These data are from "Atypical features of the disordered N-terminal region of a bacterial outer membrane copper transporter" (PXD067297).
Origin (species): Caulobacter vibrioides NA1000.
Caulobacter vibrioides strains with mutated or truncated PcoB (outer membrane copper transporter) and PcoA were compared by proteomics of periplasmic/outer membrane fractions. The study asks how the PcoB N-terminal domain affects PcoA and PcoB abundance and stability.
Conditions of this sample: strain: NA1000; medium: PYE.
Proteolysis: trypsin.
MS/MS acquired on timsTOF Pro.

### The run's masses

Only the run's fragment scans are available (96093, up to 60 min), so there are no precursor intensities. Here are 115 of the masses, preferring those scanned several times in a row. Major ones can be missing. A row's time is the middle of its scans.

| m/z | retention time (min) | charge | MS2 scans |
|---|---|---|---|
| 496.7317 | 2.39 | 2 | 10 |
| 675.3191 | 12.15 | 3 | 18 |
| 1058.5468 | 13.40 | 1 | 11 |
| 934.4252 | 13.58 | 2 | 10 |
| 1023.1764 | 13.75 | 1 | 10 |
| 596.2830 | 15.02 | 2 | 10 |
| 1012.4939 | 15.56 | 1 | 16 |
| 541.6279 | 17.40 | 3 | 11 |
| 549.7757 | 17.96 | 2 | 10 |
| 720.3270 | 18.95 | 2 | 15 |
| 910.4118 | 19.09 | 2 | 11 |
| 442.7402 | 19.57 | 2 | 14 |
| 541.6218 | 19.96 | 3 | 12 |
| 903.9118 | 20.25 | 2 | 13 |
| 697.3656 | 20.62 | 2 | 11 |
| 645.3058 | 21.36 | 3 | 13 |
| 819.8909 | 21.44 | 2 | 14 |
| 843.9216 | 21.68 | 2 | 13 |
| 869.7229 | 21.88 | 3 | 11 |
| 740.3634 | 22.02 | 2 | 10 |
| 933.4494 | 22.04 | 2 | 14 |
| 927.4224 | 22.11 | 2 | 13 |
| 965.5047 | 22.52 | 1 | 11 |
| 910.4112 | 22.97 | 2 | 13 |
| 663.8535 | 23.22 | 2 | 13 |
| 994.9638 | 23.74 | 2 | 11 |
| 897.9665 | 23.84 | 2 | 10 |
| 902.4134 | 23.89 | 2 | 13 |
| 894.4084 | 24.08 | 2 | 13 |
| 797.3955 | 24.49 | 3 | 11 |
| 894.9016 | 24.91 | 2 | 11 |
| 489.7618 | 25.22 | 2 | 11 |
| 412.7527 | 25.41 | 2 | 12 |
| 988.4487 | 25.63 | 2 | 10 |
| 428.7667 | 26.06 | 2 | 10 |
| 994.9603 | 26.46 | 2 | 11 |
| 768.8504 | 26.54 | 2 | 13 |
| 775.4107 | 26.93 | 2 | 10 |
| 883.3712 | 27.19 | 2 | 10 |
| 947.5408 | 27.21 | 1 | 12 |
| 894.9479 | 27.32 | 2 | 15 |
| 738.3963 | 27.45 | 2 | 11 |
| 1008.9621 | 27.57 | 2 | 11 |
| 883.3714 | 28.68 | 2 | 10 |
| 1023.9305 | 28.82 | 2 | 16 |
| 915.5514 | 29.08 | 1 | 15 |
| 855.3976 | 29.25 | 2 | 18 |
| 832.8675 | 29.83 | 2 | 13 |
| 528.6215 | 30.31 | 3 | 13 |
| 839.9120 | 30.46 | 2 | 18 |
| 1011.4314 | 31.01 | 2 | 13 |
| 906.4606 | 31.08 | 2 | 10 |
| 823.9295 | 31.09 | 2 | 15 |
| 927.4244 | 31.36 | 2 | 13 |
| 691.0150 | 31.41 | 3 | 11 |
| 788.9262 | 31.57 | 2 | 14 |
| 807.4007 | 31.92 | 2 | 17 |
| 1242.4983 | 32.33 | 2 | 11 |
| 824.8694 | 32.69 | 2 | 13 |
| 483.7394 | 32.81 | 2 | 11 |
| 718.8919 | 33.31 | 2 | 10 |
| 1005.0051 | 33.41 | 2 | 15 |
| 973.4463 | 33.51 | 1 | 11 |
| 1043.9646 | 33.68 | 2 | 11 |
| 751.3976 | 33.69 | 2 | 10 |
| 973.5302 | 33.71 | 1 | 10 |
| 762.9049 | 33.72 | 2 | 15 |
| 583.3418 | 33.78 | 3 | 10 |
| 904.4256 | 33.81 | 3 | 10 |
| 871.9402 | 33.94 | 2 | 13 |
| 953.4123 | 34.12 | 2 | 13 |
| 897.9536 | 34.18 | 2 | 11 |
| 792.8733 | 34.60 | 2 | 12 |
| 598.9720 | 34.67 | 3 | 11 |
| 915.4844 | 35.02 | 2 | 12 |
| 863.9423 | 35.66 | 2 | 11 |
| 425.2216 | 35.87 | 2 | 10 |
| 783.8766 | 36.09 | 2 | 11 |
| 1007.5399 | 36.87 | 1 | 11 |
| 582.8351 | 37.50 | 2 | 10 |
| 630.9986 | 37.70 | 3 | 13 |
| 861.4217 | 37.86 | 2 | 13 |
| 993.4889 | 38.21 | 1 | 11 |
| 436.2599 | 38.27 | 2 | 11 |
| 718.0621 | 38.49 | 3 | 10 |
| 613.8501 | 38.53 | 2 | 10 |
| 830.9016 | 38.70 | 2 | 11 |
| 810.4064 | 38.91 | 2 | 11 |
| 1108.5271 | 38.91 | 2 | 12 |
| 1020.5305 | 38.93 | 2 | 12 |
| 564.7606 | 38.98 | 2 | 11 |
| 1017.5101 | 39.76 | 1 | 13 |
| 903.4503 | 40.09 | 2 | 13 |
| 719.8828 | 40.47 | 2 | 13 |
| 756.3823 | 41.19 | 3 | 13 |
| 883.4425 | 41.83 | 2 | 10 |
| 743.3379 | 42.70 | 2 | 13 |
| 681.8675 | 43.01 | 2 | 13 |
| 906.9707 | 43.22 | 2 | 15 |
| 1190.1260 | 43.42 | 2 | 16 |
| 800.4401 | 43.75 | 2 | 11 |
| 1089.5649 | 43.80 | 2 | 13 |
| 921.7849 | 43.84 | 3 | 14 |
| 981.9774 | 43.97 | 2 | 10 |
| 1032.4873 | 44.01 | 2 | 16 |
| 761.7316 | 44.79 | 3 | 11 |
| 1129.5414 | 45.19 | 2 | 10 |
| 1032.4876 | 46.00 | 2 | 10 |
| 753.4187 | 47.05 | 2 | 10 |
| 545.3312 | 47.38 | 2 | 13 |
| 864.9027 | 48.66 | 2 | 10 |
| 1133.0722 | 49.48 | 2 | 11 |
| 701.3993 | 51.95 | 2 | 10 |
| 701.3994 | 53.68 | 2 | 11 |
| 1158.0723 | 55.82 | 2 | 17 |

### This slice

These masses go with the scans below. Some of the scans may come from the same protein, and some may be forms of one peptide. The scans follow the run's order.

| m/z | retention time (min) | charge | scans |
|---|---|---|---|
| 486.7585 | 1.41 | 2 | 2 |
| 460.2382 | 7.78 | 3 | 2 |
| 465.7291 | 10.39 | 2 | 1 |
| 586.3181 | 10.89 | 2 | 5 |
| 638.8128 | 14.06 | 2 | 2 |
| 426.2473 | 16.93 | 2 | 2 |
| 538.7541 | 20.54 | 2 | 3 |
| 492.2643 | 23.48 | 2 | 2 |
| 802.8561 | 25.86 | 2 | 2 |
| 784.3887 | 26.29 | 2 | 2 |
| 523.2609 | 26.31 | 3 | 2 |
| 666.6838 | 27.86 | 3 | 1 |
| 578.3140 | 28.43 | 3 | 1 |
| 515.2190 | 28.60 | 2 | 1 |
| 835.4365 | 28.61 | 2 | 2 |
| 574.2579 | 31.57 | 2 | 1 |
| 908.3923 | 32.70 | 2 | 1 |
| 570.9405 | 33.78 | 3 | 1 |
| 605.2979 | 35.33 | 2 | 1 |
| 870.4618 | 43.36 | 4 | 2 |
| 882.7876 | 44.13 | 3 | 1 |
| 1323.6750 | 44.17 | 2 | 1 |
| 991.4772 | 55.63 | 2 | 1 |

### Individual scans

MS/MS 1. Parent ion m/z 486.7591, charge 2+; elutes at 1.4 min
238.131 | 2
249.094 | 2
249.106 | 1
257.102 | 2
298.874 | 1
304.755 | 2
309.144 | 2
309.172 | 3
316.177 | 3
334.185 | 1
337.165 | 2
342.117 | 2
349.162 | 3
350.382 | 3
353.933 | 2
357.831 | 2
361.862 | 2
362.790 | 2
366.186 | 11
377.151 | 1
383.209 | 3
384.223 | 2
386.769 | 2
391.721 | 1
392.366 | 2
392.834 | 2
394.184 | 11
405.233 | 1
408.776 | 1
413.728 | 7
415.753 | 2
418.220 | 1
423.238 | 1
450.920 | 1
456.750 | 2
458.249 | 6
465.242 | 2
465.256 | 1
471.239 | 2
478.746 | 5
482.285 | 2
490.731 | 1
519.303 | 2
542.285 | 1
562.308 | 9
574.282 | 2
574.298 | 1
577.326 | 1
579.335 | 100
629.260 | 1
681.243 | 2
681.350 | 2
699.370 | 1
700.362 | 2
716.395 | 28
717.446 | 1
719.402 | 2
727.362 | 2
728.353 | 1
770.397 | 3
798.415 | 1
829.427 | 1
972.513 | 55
Plausible peptides:
* GAQHPVHAR (high)
Source protein: Protease II PtrB (ptrB, A0A0H3C724)
Peak annotations: y3 383.209, y4 482.285, y5 579.335, y6 716.395, y8++ 458.249, b4 394.184, b7 727.362, y3-NH3 366.186, y4-NH3 465.256, y5-NH3 562.308, y6-NH3 699.370, b4-NH3 377.151, precursor 972.513, HPV internal 334.185, AQH internal 337.165

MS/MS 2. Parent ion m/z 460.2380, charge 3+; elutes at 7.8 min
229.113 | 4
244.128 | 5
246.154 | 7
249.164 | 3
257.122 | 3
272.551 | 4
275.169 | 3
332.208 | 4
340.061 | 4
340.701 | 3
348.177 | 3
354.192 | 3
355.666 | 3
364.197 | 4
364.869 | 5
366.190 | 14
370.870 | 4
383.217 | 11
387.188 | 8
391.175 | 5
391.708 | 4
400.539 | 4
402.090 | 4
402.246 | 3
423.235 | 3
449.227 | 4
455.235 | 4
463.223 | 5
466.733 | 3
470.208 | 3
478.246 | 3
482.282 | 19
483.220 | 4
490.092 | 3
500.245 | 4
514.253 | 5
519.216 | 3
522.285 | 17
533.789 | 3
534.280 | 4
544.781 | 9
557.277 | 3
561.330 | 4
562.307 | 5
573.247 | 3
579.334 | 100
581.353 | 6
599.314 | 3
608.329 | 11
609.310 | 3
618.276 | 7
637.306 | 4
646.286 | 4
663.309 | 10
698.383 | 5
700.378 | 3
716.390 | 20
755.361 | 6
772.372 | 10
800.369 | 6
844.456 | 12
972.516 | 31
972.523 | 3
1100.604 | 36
Compared with scan 1, this peptide measures about 406.19 Da heavier. The peaks in common include scan 1's y3, y4, y5 and y6. Moved by the same mass: scan 1's b4 to 800.369 (b7 here).
Plausible peptides:
* YDKGAQHPVHAR (high)
Source protein: Protease II PtrB (ptrB, A0A0H3C724)
Peak annotations: y2 246.154, y3 383.217, y4 482.282, y5 579.334, y6 716.390, y7 844.456, y9 972.516, y10 1100.604, y11++ 608.329, b6 663.309, b7 800.369, y3-NH3 366.190, y5-NH3 562.307, y9-NH3++ 478.246, y11-H2O++ 599.314, b6-NH3 646.286, a7 772.372, DK internal 244.128, GAQ internal 257.122

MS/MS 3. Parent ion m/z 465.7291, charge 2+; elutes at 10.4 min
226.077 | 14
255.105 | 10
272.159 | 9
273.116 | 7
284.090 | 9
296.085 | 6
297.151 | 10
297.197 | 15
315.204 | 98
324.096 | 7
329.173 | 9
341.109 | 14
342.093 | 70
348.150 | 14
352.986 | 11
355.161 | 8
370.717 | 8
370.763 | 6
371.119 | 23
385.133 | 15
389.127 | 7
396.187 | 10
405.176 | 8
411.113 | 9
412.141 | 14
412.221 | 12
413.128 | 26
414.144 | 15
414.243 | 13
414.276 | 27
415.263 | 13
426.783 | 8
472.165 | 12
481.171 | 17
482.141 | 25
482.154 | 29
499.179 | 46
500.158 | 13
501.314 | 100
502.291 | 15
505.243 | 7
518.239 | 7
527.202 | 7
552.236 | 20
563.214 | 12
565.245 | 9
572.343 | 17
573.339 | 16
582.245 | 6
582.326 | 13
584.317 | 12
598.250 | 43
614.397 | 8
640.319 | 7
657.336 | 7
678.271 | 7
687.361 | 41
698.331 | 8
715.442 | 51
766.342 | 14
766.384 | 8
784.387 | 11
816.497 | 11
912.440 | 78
Plausible peptides:
* QDDASVPAK (high)
Source protein: Protease II PtrB (ptrB, A0A0H3C724)
Peak annotations: y3 315.204, y4 414.276, y6 572.343, y7 687.361, y8-H2O 784.387, b3-H2O 341.109, b3-NH3 342.093, b4-H2O 412.141, b4-NH3 413.128, b5-H2O 499.179, b5-NH3 500.158, b6-H2O 598.250, b8-H2O 766.342

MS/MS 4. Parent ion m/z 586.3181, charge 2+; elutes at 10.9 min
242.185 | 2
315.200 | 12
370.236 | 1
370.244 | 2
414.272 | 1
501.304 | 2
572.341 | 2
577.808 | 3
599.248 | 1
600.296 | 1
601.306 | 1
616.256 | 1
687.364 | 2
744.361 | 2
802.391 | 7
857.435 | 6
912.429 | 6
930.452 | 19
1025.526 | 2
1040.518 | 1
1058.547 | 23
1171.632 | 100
Relative to scan 3, the neutral mass is about 241.18 Da heavier. The peaks in common include scan 3's y3, y4, y6 and y7.
Plausible peptides:
* IKQDDASVPAK (high)
Source protein: Protease II PtrB (ptrB, A0A0H3C724)
Peak annotations: y3 315.200, y4 414.272, y5 501.304, y6 572.341, y7 687.364, y8 802.391, y9 930.452, y10 1058.547, b2 242.185, b3 370.244, b5 600.296, b8 857.435, b10 1025.526, y9-H2O 912.429, y10-H2O 1040.518, precursor-NH3++ 577.808, precursor 1171.632

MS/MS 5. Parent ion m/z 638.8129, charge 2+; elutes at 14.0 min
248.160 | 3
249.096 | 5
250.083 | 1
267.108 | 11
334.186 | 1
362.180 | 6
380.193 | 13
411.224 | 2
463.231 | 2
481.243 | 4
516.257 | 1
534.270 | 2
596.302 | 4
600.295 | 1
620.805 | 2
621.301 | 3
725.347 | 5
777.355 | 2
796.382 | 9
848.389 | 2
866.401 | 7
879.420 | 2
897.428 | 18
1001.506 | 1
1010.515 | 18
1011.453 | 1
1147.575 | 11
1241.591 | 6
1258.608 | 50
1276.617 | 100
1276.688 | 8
Plausible peptides:
* EHLTAENAYTK (high)
Source protein: Protease II PtrB (ptrB, A0A0H3C724)
Peak annotations: y2 248.160, y3 411.224, y5 596.302, y6 725.347, y7 796.382, y8 897.428, y9 1010.515, y10 1147.575, b2 267.108, b3 380.193, b4 481.243, b8 866.401, y8-H2O 879.420, b2-H2O 249.096, b3-H2O 362.180, b4-H2O 463.231, b5-H2O 534.270, b7-H2O 777.355, b8-H2O 848.389, b9-H2O 1011.453, precursor 1276.617

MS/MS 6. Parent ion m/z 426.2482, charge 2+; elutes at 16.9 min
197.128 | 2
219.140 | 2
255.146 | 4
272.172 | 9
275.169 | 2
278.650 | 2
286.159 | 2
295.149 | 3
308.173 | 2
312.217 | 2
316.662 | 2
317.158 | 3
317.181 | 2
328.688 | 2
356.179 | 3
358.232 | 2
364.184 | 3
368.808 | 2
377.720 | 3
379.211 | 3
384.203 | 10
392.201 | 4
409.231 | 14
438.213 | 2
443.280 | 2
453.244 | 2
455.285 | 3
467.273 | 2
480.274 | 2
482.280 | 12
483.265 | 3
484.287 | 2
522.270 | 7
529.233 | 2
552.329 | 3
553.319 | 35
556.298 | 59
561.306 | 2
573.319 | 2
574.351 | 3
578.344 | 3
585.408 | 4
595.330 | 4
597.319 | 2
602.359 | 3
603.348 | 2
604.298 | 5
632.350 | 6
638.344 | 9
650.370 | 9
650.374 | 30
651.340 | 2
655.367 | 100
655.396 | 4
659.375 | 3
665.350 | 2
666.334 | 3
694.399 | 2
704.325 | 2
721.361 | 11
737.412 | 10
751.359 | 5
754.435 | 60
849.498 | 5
Plausible peptides:
* PVVFHPR (high)
Source protein: Protease II PtrB (ptrB, A0A0H3C724)
Peak annotations: y2 272.172, y3 409.231, y4 556.298, y4++ 278.650, y5 655.367, y6 754.435, y6++ 377.720, b2 197.128, y2-NH3 255.146, y3-NH3 392.201, y5-NH3 638.344, y6-NH3 737.412, VFH internal 384.203

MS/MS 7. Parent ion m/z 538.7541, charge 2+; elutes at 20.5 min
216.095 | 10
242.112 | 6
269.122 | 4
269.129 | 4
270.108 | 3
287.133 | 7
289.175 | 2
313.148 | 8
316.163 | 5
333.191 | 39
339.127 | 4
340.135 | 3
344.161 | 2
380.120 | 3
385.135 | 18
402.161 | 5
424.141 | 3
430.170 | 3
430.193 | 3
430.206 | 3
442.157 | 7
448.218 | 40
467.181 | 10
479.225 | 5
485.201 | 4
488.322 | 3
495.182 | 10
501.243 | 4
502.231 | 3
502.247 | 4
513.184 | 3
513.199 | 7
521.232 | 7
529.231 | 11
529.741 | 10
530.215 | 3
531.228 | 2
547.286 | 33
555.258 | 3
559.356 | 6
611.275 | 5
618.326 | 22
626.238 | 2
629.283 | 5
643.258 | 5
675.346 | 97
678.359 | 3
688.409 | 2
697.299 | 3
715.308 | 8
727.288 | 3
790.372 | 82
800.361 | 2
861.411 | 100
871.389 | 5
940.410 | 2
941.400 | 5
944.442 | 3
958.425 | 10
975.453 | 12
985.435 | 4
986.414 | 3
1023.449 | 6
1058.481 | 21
Plausible peptides:
* TNADGAVDWK (high)
Source protein: Protease II PtrB (ptrB, A0A0H3C724)
Peak annotations: y2 333.191, y3 448.218, y4 547.286, y5 618.326, y6 675.346, y7 790.372, y8 861.411, y9 975.453, b2 216.095, b3 287.133, b4 402.161, b6 530.215, b7 629.283, y2-NH3 316.163, y3-H2O 430.206, y9-NH3 958.425, y9-H2O++ 479.225, b3-H2O 269.122, b3-NH3 270.108, b4-NH3 385.135, b5-NH3 442.157, b6-NH3 513.199, b7-H2O 611.275, b8-NH3 727.288, precursor-H2O++ 529.741

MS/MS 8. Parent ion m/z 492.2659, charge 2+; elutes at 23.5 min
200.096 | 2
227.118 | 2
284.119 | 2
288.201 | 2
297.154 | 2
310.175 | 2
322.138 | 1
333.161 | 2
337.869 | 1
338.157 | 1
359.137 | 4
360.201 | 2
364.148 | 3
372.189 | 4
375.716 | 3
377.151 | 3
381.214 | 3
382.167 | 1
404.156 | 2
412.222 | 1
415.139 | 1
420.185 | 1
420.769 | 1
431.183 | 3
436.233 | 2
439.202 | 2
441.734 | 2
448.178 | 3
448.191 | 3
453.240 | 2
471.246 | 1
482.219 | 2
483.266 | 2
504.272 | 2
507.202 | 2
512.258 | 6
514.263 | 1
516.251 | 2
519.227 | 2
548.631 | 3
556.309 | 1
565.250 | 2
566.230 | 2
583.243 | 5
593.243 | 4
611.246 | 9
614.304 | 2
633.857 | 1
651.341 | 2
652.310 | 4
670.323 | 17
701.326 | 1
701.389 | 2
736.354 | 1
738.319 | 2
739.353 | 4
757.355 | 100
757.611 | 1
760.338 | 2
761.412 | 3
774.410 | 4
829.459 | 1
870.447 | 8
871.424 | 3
Plausible peptides:
* LISGTMAYK (high)
Source protein: Protease II PtrB (ptrB, A0A0H3C724)
Peak annotations: y2 310.175, y3 381.214, y4 512.258, y6 670.323, y7 757.355, y8 870.447, y6-H2O 652.310, y7-H2O 739.353, precursor-H2O++ 483.266, SGTM internal 377.151

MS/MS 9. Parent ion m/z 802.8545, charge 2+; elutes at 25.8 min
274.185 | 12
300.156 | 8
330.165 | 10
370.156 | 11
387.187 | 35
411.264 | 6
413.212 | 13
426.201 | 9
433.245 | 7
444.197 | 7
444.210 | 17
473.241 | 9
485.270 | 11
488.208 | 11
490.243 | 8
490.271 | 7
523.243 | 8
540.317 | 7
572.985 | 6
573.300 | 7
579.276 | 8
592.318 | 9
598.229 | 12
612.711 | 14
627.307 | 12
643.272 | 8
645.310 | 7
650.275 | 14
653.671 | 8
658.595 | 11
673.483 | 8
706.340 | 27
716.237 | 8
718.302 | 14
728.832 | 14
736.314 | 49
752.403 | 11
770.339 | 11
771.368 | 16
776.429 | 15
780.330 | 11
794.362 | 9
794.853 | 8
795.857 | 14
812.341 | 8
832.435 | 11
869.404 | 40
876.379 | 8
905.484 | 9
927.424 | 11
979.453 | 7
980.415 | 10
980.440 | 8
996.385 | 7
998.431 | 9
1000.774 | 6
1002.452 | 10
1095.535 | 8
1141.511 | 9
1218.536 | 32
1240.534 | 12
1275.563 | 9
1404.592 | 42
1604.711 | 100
Plausible peptides:
* SLEGGYEYDTDTVR (high)
Source protein: Protease II PtrB (ptrB, A0A0H3C724)
Peak annotations: y2 274.185, y4 490.271, y6 706.340, y7 869.404, y8 998.431, y10 1218.536, y11 1275.563, y12 1404.592, b3 330.165, b4 387.187, b5 444.210, b7 736.314, y4-NH3 473.241, y5-H2O 573.300, y8-H2O 980.440, b5-H2O 426.201, b7-H2O 718.302, b9-H2O 996.385, precursor 1604.711, LEG internal 300.156

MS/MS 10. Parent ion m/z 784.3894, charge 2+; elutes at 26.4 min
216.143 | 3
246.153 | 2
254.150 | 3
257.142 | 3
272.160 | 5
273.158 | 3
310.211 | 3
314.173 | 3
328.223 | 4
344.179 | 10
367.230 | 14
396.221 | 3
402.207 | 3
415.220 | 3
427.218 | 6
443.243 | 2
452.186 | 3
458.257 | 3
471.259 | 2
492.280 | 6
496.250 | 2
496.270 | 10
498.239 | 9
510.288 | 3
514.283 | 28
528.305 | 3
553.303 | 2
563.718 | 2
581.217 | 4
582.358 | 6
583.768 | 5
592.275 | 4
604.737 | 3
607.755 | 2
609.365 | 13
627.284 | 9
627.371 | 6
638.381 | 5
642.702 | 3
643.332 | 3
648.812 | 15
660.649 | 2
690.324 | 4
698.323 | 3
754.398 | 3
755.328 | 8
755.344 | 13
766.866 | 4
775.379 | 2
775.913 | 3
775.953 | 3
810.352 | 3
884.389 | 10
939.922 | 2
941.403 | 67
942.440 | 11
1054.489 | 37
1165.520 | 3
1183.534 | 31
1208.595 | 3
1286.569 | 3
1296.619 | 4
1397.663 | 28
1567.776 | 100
Plausible peptides:
* AVTIELGEGAEHDAR (high)
Source protein: FMN reductase (CCNA_02358, A0A0H3CAG3)
Peak annotations: y2 246.153, y4 498.239, y5 627.284, y6 698.323, y7 755.344, y8 884.389, y9 941.403, y10 1054.489, y11 1183.534, y11++ 592.275, y12 1296.619, y12++ 648.812, y13 1397.663, b3 272.160, b5 514.283, b6 627.371, y11-H2O 1165.520, y13-H2O++ 690.324, b3-H2O 254.150, b4-H2O 367.230, b5-H2O 496.270, b6-H2O 609.365, precursor-H2O++ 775.379, precursor 1567.776, TIE internal 344.179

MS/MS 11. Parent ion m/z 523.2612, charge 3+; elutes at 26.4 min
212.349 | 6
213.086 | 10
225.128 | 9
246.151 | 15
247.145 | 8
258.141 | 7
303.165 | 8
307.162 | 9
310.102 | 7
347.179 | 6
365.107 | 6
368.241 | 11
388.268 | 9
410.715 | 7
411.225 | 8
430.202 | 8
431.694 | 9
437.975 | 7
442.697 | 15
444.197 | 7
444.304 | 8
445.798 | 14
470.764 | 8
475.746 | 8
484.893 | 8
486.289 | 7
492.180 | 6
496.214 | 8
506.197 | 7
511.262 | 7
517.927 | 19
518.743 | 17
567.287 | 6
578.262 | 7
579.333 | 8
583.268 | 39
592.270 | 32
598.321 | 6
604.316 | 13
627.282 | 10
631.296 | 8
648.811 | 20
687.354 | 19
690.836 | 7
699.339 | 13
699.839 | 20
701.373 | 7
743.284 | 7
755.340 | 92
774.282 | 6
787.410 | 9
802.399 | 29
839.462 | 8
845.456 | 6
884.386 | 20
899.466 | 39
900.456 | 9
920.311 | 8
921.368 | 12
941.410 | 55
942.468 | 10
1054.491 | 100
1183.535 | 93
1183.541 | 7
The same neutral mass as scan 10, in a different charge state and at about the same time. Recurring here: scan 10's y5, y7, y8, y9, y10, y11, y11++ and y12++.
Plausible peptides:
* AVTIELGEGAEHDAR (high)
Source protein: FMN reductase (CCNA_02358, A0A0H3CAG3)
Peak annotations: y5 627.282, y7 755.340, y8 884.386, y8++ 442.697, y9 941.410, y10 1054.491, y11 1183.535, y11++ 592.270, y12++ 648.811, y13++ 699.339, y10-H2O++ 518.743, y11-H2O++ 583.268, y13++ iso1 699.839

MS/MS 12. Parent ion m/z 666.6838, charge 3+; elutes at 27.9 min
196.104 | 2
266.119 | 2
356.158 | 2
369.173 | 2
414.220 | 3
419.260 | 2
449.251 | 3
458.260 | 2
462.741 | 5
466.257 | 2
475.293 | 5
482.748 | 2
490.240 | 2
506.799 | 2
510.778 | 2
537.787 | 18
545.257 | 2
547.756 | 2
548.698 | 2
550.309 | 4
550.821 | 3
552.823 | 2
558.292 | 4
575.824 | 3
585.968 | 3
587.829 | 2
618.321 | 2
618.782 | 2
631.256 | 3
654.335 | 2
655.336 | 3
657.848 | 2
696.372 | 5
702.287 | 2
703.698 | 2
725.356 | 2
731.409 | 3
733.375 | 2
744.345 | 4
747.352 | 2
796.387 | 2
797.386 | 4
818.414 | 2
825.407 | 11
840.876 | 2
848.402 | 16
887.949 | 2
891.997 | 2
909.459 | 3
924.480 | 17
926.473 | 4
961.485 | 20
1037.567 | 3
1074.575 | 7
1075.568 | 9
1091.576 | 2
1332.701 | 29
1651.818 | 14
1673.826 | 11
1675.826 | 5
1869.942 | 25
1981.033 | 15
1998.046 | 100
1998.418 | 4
Plausible peptides:
* KPVGGGAEEVLLDEEKEAK (high)
Source protein: Protease II PtrB (ptrB, A0A0H3C724)
Peak annotations: y4 475.293, y6 733.375, y7 848.402, y8 961.485, y9 1074.575, y9++ 537.787, y16 1673.826, y18 1869.942, b8 696.372, b9 825.407, b10 924.480, b10++ 462.741, b11 1037.567, b12++ 575.824, b18++ 926.473, y4-NH3 458.260, b7-NH3 550.309, b11-NH3++ 510.778, precursor 1998.046

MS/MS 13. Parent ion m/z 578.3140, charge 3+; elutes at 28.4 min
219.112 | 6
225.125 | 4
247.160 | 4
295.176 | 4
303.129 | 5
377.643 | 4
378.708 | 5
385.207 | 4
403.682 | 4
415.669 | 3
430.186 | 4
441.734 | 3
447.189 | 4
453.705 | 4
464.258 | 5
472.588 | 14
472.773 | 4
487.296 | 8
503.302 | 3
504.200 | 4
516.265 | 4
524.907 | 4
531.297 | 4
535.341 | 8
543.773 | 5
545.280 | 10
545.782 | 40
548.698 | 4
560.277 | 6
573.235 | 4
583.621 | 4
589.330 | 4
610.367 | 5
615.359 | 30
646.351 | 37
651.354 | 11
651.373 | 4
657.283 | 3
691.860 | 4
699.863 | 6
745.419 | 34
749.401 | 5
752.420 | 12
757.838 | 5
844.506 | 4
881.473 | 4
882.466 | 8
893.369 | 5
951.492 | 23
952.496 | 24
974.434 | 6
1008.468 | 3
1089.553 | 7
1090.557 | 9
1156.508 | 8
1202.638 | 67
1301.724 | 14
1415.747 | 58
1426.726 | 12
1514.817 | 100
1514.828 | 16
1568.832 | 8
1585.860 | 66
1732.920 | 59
Plausible peptides:
* FAVNVLHAEHQQLAR (high)
Source protein: FMN reductase (CCNA_02358, A0A0H3CAG3)
Peak annotations: y4 487.296, y5 615.359, y6 752.420, y7 881.473, y8 952.496, y9 1089.553, y9++ 545.280, y10 1202.638, y11 1301.724, y11++ 651.354, y12 1415.747, y12+++ 472.588, y13 1514.817, y14 1585.860, b2 219.112, b5 531.297, y12-NH3++ 699.863, y13-NH3++ 749.401, y14-NH3 1568.832, precursor 1732.920, NVLH internal 464.258, y9 iso1 1090.557

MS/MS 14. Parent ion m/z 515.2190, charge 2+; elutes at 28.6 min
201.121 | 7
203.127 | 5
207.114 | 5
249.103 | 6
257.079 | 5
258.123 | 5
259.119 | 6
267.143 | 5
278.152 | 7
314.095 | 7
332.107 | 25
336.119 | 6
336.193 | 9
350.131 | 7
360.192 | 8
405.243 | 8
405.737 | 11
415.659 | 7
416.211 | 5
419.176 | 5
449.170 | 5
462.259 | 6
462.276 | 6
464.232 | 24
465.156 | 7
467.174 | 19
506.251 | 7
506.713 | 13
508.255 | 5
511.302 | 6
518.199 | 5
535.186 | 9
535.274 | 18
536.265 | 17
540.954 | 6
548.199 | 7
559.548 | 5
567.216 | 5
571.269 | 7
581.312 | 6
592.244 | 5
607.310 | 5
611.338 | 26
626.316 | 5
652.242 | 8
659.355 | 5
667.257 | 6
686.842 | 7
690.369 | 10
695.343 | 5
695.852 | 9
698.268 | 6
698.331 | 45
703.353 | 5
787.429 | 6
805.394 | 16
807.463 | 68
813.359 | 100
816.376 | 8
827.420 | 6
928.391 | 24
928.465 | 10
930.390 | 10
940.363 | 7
Plausible peptides:
* TDDYAWMK (high)
Source protein: Protease II PtrB (ptrB, A0A0H3C724)
Peak annotations: y2 278.152, y3 464.232, y4 535.274, y5 698.331, y6 813.359, y7 928.391, b3 332.107, b3-H2O 314.095, b5-H2O 548.199, precursor-NH3++ 506.713

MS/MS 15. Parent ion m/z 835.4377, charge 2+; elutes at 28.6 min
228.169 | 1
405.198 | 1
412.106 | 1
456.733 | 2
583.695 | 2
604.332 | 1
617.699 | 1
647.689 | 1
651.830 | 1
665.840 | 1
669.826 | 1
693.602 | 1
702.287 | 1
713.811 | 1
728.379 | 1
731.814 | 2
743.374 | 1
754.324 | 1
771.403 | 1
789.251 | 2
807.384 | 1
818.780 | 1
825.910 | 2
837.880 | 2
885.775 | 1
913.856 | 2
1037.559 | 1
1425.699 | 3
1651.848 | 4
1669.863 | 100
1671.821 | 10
Plausible peptides:
* KPVGGGAEEVLLDEEK (low)
Source protein: Protease II PtrB (ptrB, A0A0H3C724), if the peptide is right
Peak annotations: y3 405.198, y15++ 771.403, b11 1037.559, y6-H2O 728.379, b9-H2O 807.384, precursor 1669.863

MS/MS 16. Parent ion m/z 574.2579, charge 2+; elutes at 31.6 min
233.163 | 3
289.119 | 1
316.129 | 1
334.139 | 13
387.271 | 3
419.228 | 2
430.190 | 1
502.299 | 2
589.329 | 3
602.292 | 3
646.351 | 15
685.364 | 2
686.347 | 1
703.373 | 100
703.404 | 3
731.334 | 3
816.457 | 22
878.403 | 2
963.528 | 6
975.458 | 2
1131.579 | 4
Plausible peptides:
* DGPFEYYTR (fairly high)
Source protein: Protease II PtrB (ptrB, A0A0H3C724)
Peak annotations: y4 602.292, y5 731.334, y6 878.403, y7 975.458

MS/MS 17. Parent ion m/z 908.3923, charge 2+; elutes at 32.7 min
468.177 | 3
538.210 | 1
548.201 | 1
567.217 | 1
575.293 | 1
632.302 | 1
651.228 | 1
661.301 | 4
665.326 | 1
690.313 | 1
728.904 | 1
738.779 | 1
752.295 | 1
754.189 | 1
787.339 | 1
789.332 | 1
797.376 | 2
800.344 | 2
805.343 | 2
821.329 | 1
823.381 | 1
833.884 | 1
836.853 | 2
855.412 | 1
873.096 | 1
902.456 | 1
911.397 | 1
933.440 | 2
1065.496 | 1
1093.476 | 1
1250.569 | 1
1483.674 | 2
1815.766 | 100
Plausible peptides:
* TDDYAWMKDDNWQK (fairly high)
Source protein: Protease II PtrB (ptrB, A0A0H3C724)
Peak annotations: y4 575.293, y5 690.313, y6 805.343, y7 933.440, y9 1250.569, y10++ 661.301, y12++ 800.344, b6 752.295, y6-H2O 787.339, b5-H2O 548.201, precursor 1815.766

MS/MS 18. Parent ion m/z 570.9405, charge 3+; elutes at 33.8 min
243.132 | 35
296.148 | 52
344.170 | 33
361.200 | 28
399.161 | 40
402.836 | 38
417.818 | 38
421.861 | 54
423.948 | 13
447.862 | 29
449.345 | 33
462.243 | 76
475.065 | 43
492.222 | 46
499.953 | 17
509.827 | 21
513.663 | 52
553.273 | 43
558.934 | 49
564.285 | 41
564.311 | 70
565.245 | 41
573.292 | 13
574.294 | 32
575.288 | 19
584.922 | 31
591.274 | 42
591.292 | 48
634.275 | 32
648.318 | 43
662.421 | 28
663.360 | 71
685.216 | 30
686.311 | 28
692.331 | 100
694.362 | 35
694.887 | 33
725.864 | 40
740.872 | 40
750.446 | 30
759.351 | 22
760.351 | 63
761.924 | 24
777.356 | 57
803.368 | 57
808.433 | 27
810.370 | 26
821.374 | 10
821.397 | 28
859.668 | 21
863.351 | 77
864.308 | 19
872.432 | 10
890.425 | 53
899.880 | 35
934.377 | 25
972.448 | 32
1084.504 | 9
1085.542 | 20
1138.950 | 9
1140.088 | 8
Plausible peptides:
* ETDRFAGLETETWR (high)
Source protein: FMN reductase (CCNA_02358, A0A0H3CAG3)
Peak annotations: y2 361.200, y3 462.243, y4 591.292, y4++ 296.148, y5 692.331, y6 821.374, y12++ 740.872, b7 777.356, b8 890.425, y2-NH3 344.170, y6-H2O 803.368, b7-H2O 759.351, b8-H2O 872.432, b13-NH3++ 760.351

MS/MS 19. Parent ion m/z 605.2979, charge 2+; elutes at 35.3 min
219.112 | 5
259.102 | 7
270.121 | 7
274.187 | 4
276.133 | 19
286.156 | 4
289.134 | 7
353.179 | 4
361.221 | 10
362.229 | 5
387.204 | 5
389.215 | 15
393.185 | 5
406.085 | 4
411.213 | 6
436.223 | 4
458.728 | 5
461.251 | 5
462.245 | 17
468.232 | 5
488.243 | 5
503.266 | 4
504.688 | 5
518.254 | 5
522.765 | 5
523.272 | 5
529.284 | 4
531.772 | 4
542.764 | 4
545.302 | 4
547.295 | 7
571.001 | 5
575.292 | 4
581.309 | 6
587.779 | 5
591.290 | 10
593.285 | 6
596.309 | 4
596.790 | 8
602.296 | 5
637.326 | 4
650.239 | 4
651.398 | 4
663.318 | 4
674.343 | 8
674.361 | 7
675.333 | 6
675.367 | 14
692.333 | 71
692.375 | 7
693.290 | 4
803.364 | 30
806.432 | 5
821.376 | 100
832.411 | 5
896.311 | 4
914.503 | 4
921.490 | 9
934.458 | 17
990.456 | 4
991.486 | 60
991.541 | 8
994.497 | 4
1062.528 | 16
Compared with scan 18, this peptide measures about 501.22 Da lighter. Shared peaks include scan 18's y3, y4, y5 and y6. Moved by the same mass: scan 18's b7 to 276.133 (b3 here), b8 to 389.215 (b4 here).
Plausible peptides:
* FAGLETETWR (high)
Source protein: FMN reductase (CCNA_02358, A0A0H3CAG3)
Peak annotations: y3 462.245, y4 591.290, y5 692.333, y6 821.376, y7 934.458, y8 991.486, y9 1062.528, y9++ 531.772, b2 219.112, b3 276.133, b4 389.215, b5 518.254, y6-H2O 803.364, y7-H2O++ 458.728, y9-H2O++ 522.765, a4 361.221, precursor-NH3++ 596.790

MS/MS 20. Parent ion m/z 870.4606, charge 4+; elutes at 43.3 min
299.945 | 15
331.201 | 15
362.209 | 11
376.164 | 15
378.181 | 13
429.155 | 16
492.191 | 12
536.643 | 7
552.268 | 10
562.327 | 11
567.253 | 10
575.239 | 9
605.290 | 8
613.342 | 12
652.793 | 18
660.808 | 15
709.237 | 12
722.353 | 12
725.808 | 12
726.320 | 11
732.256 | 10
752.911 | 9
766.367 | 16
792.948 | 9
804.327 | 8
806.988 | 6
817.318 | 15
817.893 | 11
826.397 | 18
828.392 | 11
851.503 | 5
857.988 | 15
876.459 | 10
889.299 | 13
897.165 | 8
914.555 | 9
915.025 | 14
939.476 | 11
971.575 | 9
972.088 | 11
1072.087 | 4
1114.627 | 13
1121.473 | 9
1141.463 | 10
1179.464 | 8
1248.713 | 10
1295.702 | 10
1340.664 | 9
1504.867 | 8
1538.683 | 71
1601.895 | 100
Plausible peptides:
* YVVISC(cam)GNQETSEALLIPAANPTAKPVVFHPR (fairly high)
Source protein: Protease II PtrB (ptrB, A0A0H3C724)
Peak annotations: y7 851.503, y11 1248.713, y14 1504.867, y14++ 752.911, y15 1601.895, y16++ 857.988, y21++ 1114.627, b3 362.209, b5 562.327, b6 722.353, b14 1538.683, y15-NH3++ 792.948

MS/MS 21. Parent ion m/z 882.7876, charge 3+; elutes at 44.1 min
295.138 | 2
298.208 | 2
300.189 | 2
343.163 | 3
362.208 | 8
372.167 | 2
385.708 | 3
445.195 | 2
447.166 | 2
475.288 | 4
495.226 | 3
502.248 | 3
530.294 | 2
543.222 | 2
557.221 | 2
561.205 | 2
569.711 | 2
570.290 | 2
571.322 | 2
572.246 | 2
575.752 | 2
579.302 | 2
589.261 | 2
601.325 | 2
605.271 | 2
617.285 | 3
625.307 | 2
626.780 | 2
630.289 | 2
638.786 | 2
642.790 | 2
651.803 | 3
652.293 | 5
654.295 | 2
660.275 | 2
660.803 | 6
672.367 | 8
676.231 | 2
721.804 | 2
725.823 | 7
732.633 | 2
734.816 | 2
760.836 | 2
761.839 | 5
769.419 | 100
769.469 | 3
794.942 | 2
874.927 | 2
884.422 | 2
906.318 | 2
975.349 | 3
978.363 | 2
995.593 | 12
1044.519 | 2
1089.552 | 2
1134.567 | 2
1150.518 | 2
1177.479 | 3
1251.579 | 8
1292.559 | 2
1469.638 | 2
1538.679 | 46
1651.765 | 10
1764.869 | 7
Compared with scan 20, the neutral mass is about 832.47 Da lighter. Shared peaks include that scan's b3 and b14. Moved by the same mass: scan 20's y15 to 769.419 (y8 here).
Plausible peptides:
* YVVISC(cam)GNQETSEALLIPAANPTAK (fairly high)
Source protein: Protease II PtrB (ptrB, A0A0H3C724)
Peak annotations: y5 530.294, y6 601.325, y7 672.367, y8 769.419, y10 995.593, b3 362.208, b4 475.288, b10 1150.518, b11 1251.579, b14 1538.679, b15 1651.765, b16 1764.869, y22-NH3++ 1134.567

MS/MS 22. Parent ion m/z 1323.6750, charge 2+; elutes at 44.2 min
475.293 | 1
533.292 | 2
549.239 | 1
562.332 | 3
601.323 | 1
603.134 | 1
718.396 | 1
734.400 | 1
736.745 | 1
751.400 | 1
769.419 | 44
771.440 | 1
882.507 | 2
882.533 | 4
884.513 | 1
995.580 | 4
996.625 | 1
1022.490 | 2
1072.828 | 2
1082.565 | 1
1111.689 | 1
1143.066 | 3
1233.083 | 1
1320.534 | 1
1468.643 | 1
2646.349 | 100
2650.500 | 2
Same neutral mass as scan 21, at another charge and at about the same time. The peaks in common include that scan's b4, y6, y8 and y10.
Plausible peptides:
* YVVISC(cam)GNQETSEALLIPAANPTAK (fairly high)
Source protein: Protease II PtrB (ptrB, A0A0H3C724)
Peak annotations: y6 601.323, y8 769.419, y9 882.507, y10 995.580, y22++ 1143.066, b4 475.293, b5 562.332, y8-H2O 751.400, precursor 2646.349

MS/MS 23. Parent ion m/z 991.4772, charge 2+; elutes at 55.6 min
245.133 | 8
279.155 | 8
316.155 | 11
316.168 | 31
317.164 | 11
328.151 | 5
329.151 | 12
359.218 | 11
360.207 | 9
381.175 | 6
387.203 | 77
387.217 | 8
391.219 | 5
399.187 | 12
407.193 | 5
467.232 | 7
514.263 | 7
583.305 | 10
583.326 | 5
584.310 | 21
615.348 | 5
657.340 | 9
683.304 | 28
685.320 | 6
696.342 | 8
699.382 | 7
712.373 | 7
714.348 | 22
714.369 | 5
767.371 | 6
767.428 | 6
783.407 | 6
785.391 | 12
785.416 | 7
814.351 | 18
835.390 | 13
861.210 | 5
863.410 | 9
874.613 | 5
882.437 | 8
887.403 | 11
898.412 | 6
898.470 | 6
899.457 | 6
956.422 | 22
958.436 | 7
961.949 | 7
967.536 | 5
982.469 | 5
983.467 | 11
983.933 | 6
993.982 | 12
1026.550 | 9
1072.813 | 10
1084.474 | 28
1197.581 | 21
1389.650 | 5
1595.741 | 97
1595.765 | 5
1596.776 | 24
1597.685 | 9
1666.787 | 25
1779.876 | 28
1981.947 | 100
Plausible peptides:
* AMLAPTEALQAAMFEEMK (high)
Source protein: Protease II PtrB (ptrB, A0A0H3C724)
Peak annotations: y3 407.193, y5 683.304, y6 814.351, y8 956.422, y9 1084.474, y10 1197.581, y14 1595.741, y15 1666.787, y16 1779.876, b3 316.168, b4 387.203, b7 714.348, b8 785.391, b9 898.470, b7-H2O 696.342, b8-H2O 767.371, precursor-H2O++ 982.469, precursor 1981.947, ML internal 245.133, PTE internal 328.151, APTE internal 399.187

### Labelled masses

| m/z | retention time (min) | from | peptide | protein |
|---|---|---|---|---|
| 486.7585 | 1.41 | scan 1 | GAQHPVHAR | ptrB |
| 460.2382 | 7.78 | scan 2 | YDKGAQHPVHAR | ptrB |
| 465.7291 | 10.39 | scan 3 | QDDASVPAK | ptrB |
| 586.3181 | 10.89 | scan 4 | IKQDDASVPAK | ptrB |
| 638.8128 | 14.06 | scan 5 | EHLTAENAYTK | ptrB |
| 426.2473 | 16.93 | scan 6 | PVVFHPR | ptrB |
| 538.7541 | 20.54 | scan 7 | TNADGAVDWK | ptrB |
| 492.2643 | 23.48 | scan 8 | LISGTMAYK | ptrB |
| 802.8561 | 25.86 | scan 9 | SLEGGYEYDTDTVR | ptrB |
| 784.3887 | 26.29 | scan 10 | AVTIELGEGAEHDAR | FMN reductase (A0A0H3CAG3) |
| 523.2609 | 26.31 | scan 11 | AVTIELGEGAEHDAR | FMN reductase (A0A0H3CAG3) |
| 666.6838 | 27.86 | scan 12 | KPVGGGAEEVLLDEEKEAK | ptrB |
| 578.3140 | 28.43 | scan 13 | FAVNVLHAEHQQLAR | FMN reductase (A0A0H3CAG3) |
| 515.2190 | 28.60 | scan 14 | TDDYAWMK | ptrB |
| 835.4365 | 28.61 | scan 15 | KPVGGGAEEVLLDEEK (uncertain) | ptrB, if the peptide is right |
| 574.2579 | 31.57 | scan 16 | DGPFEYYTR | ptrB |
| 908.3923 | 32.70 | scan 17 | TDDYAWMKDDNWQK | ptrB |
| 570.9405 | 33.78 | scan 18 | ETDRFAGLETETWR | FMN reductase (A0A0H3CAG3) |
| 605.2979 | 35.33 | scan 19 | FAGLETETWR | FMN reductase (A0A0H3CAG3) |
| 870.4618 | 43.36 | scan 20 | YVVISC(cam)GNQETSEALLIPAANPTAKPVVFHPR | ptrB |
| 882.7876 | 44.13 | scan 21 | YVVISC(cam)GNQETSEALLIPAANPTAK | ptrB |
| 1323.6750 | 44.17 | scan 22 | YVVISC(cam)GNQETSEALLIPAANPTAK | ptrB |
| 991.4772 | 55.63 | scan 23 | AMLAPTEALQAAMFEEMK | ptrB |

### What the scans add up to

- Scans 1, 2, 3, 4, 5, 6, 7, 8, 9, 12, 14, 16, 17, 20, 21, 22 and 23: 16 peptides of Protease II PtrB (ptrB, A0A0H3C724). These scans cover residues 58-71, 85-113, 116-166, 279-310, 329-338, 363-371 and 408-421 of its 730 residues. Scan 15 may belong here too.
- Scans 10, 11, 13, 18 and 19: 4 peptides of FMN reductase (CCNA_02358, A0A0H3CAG3). These scans cover residues 4-18, 81-95 and 101-114 of its 174 residues.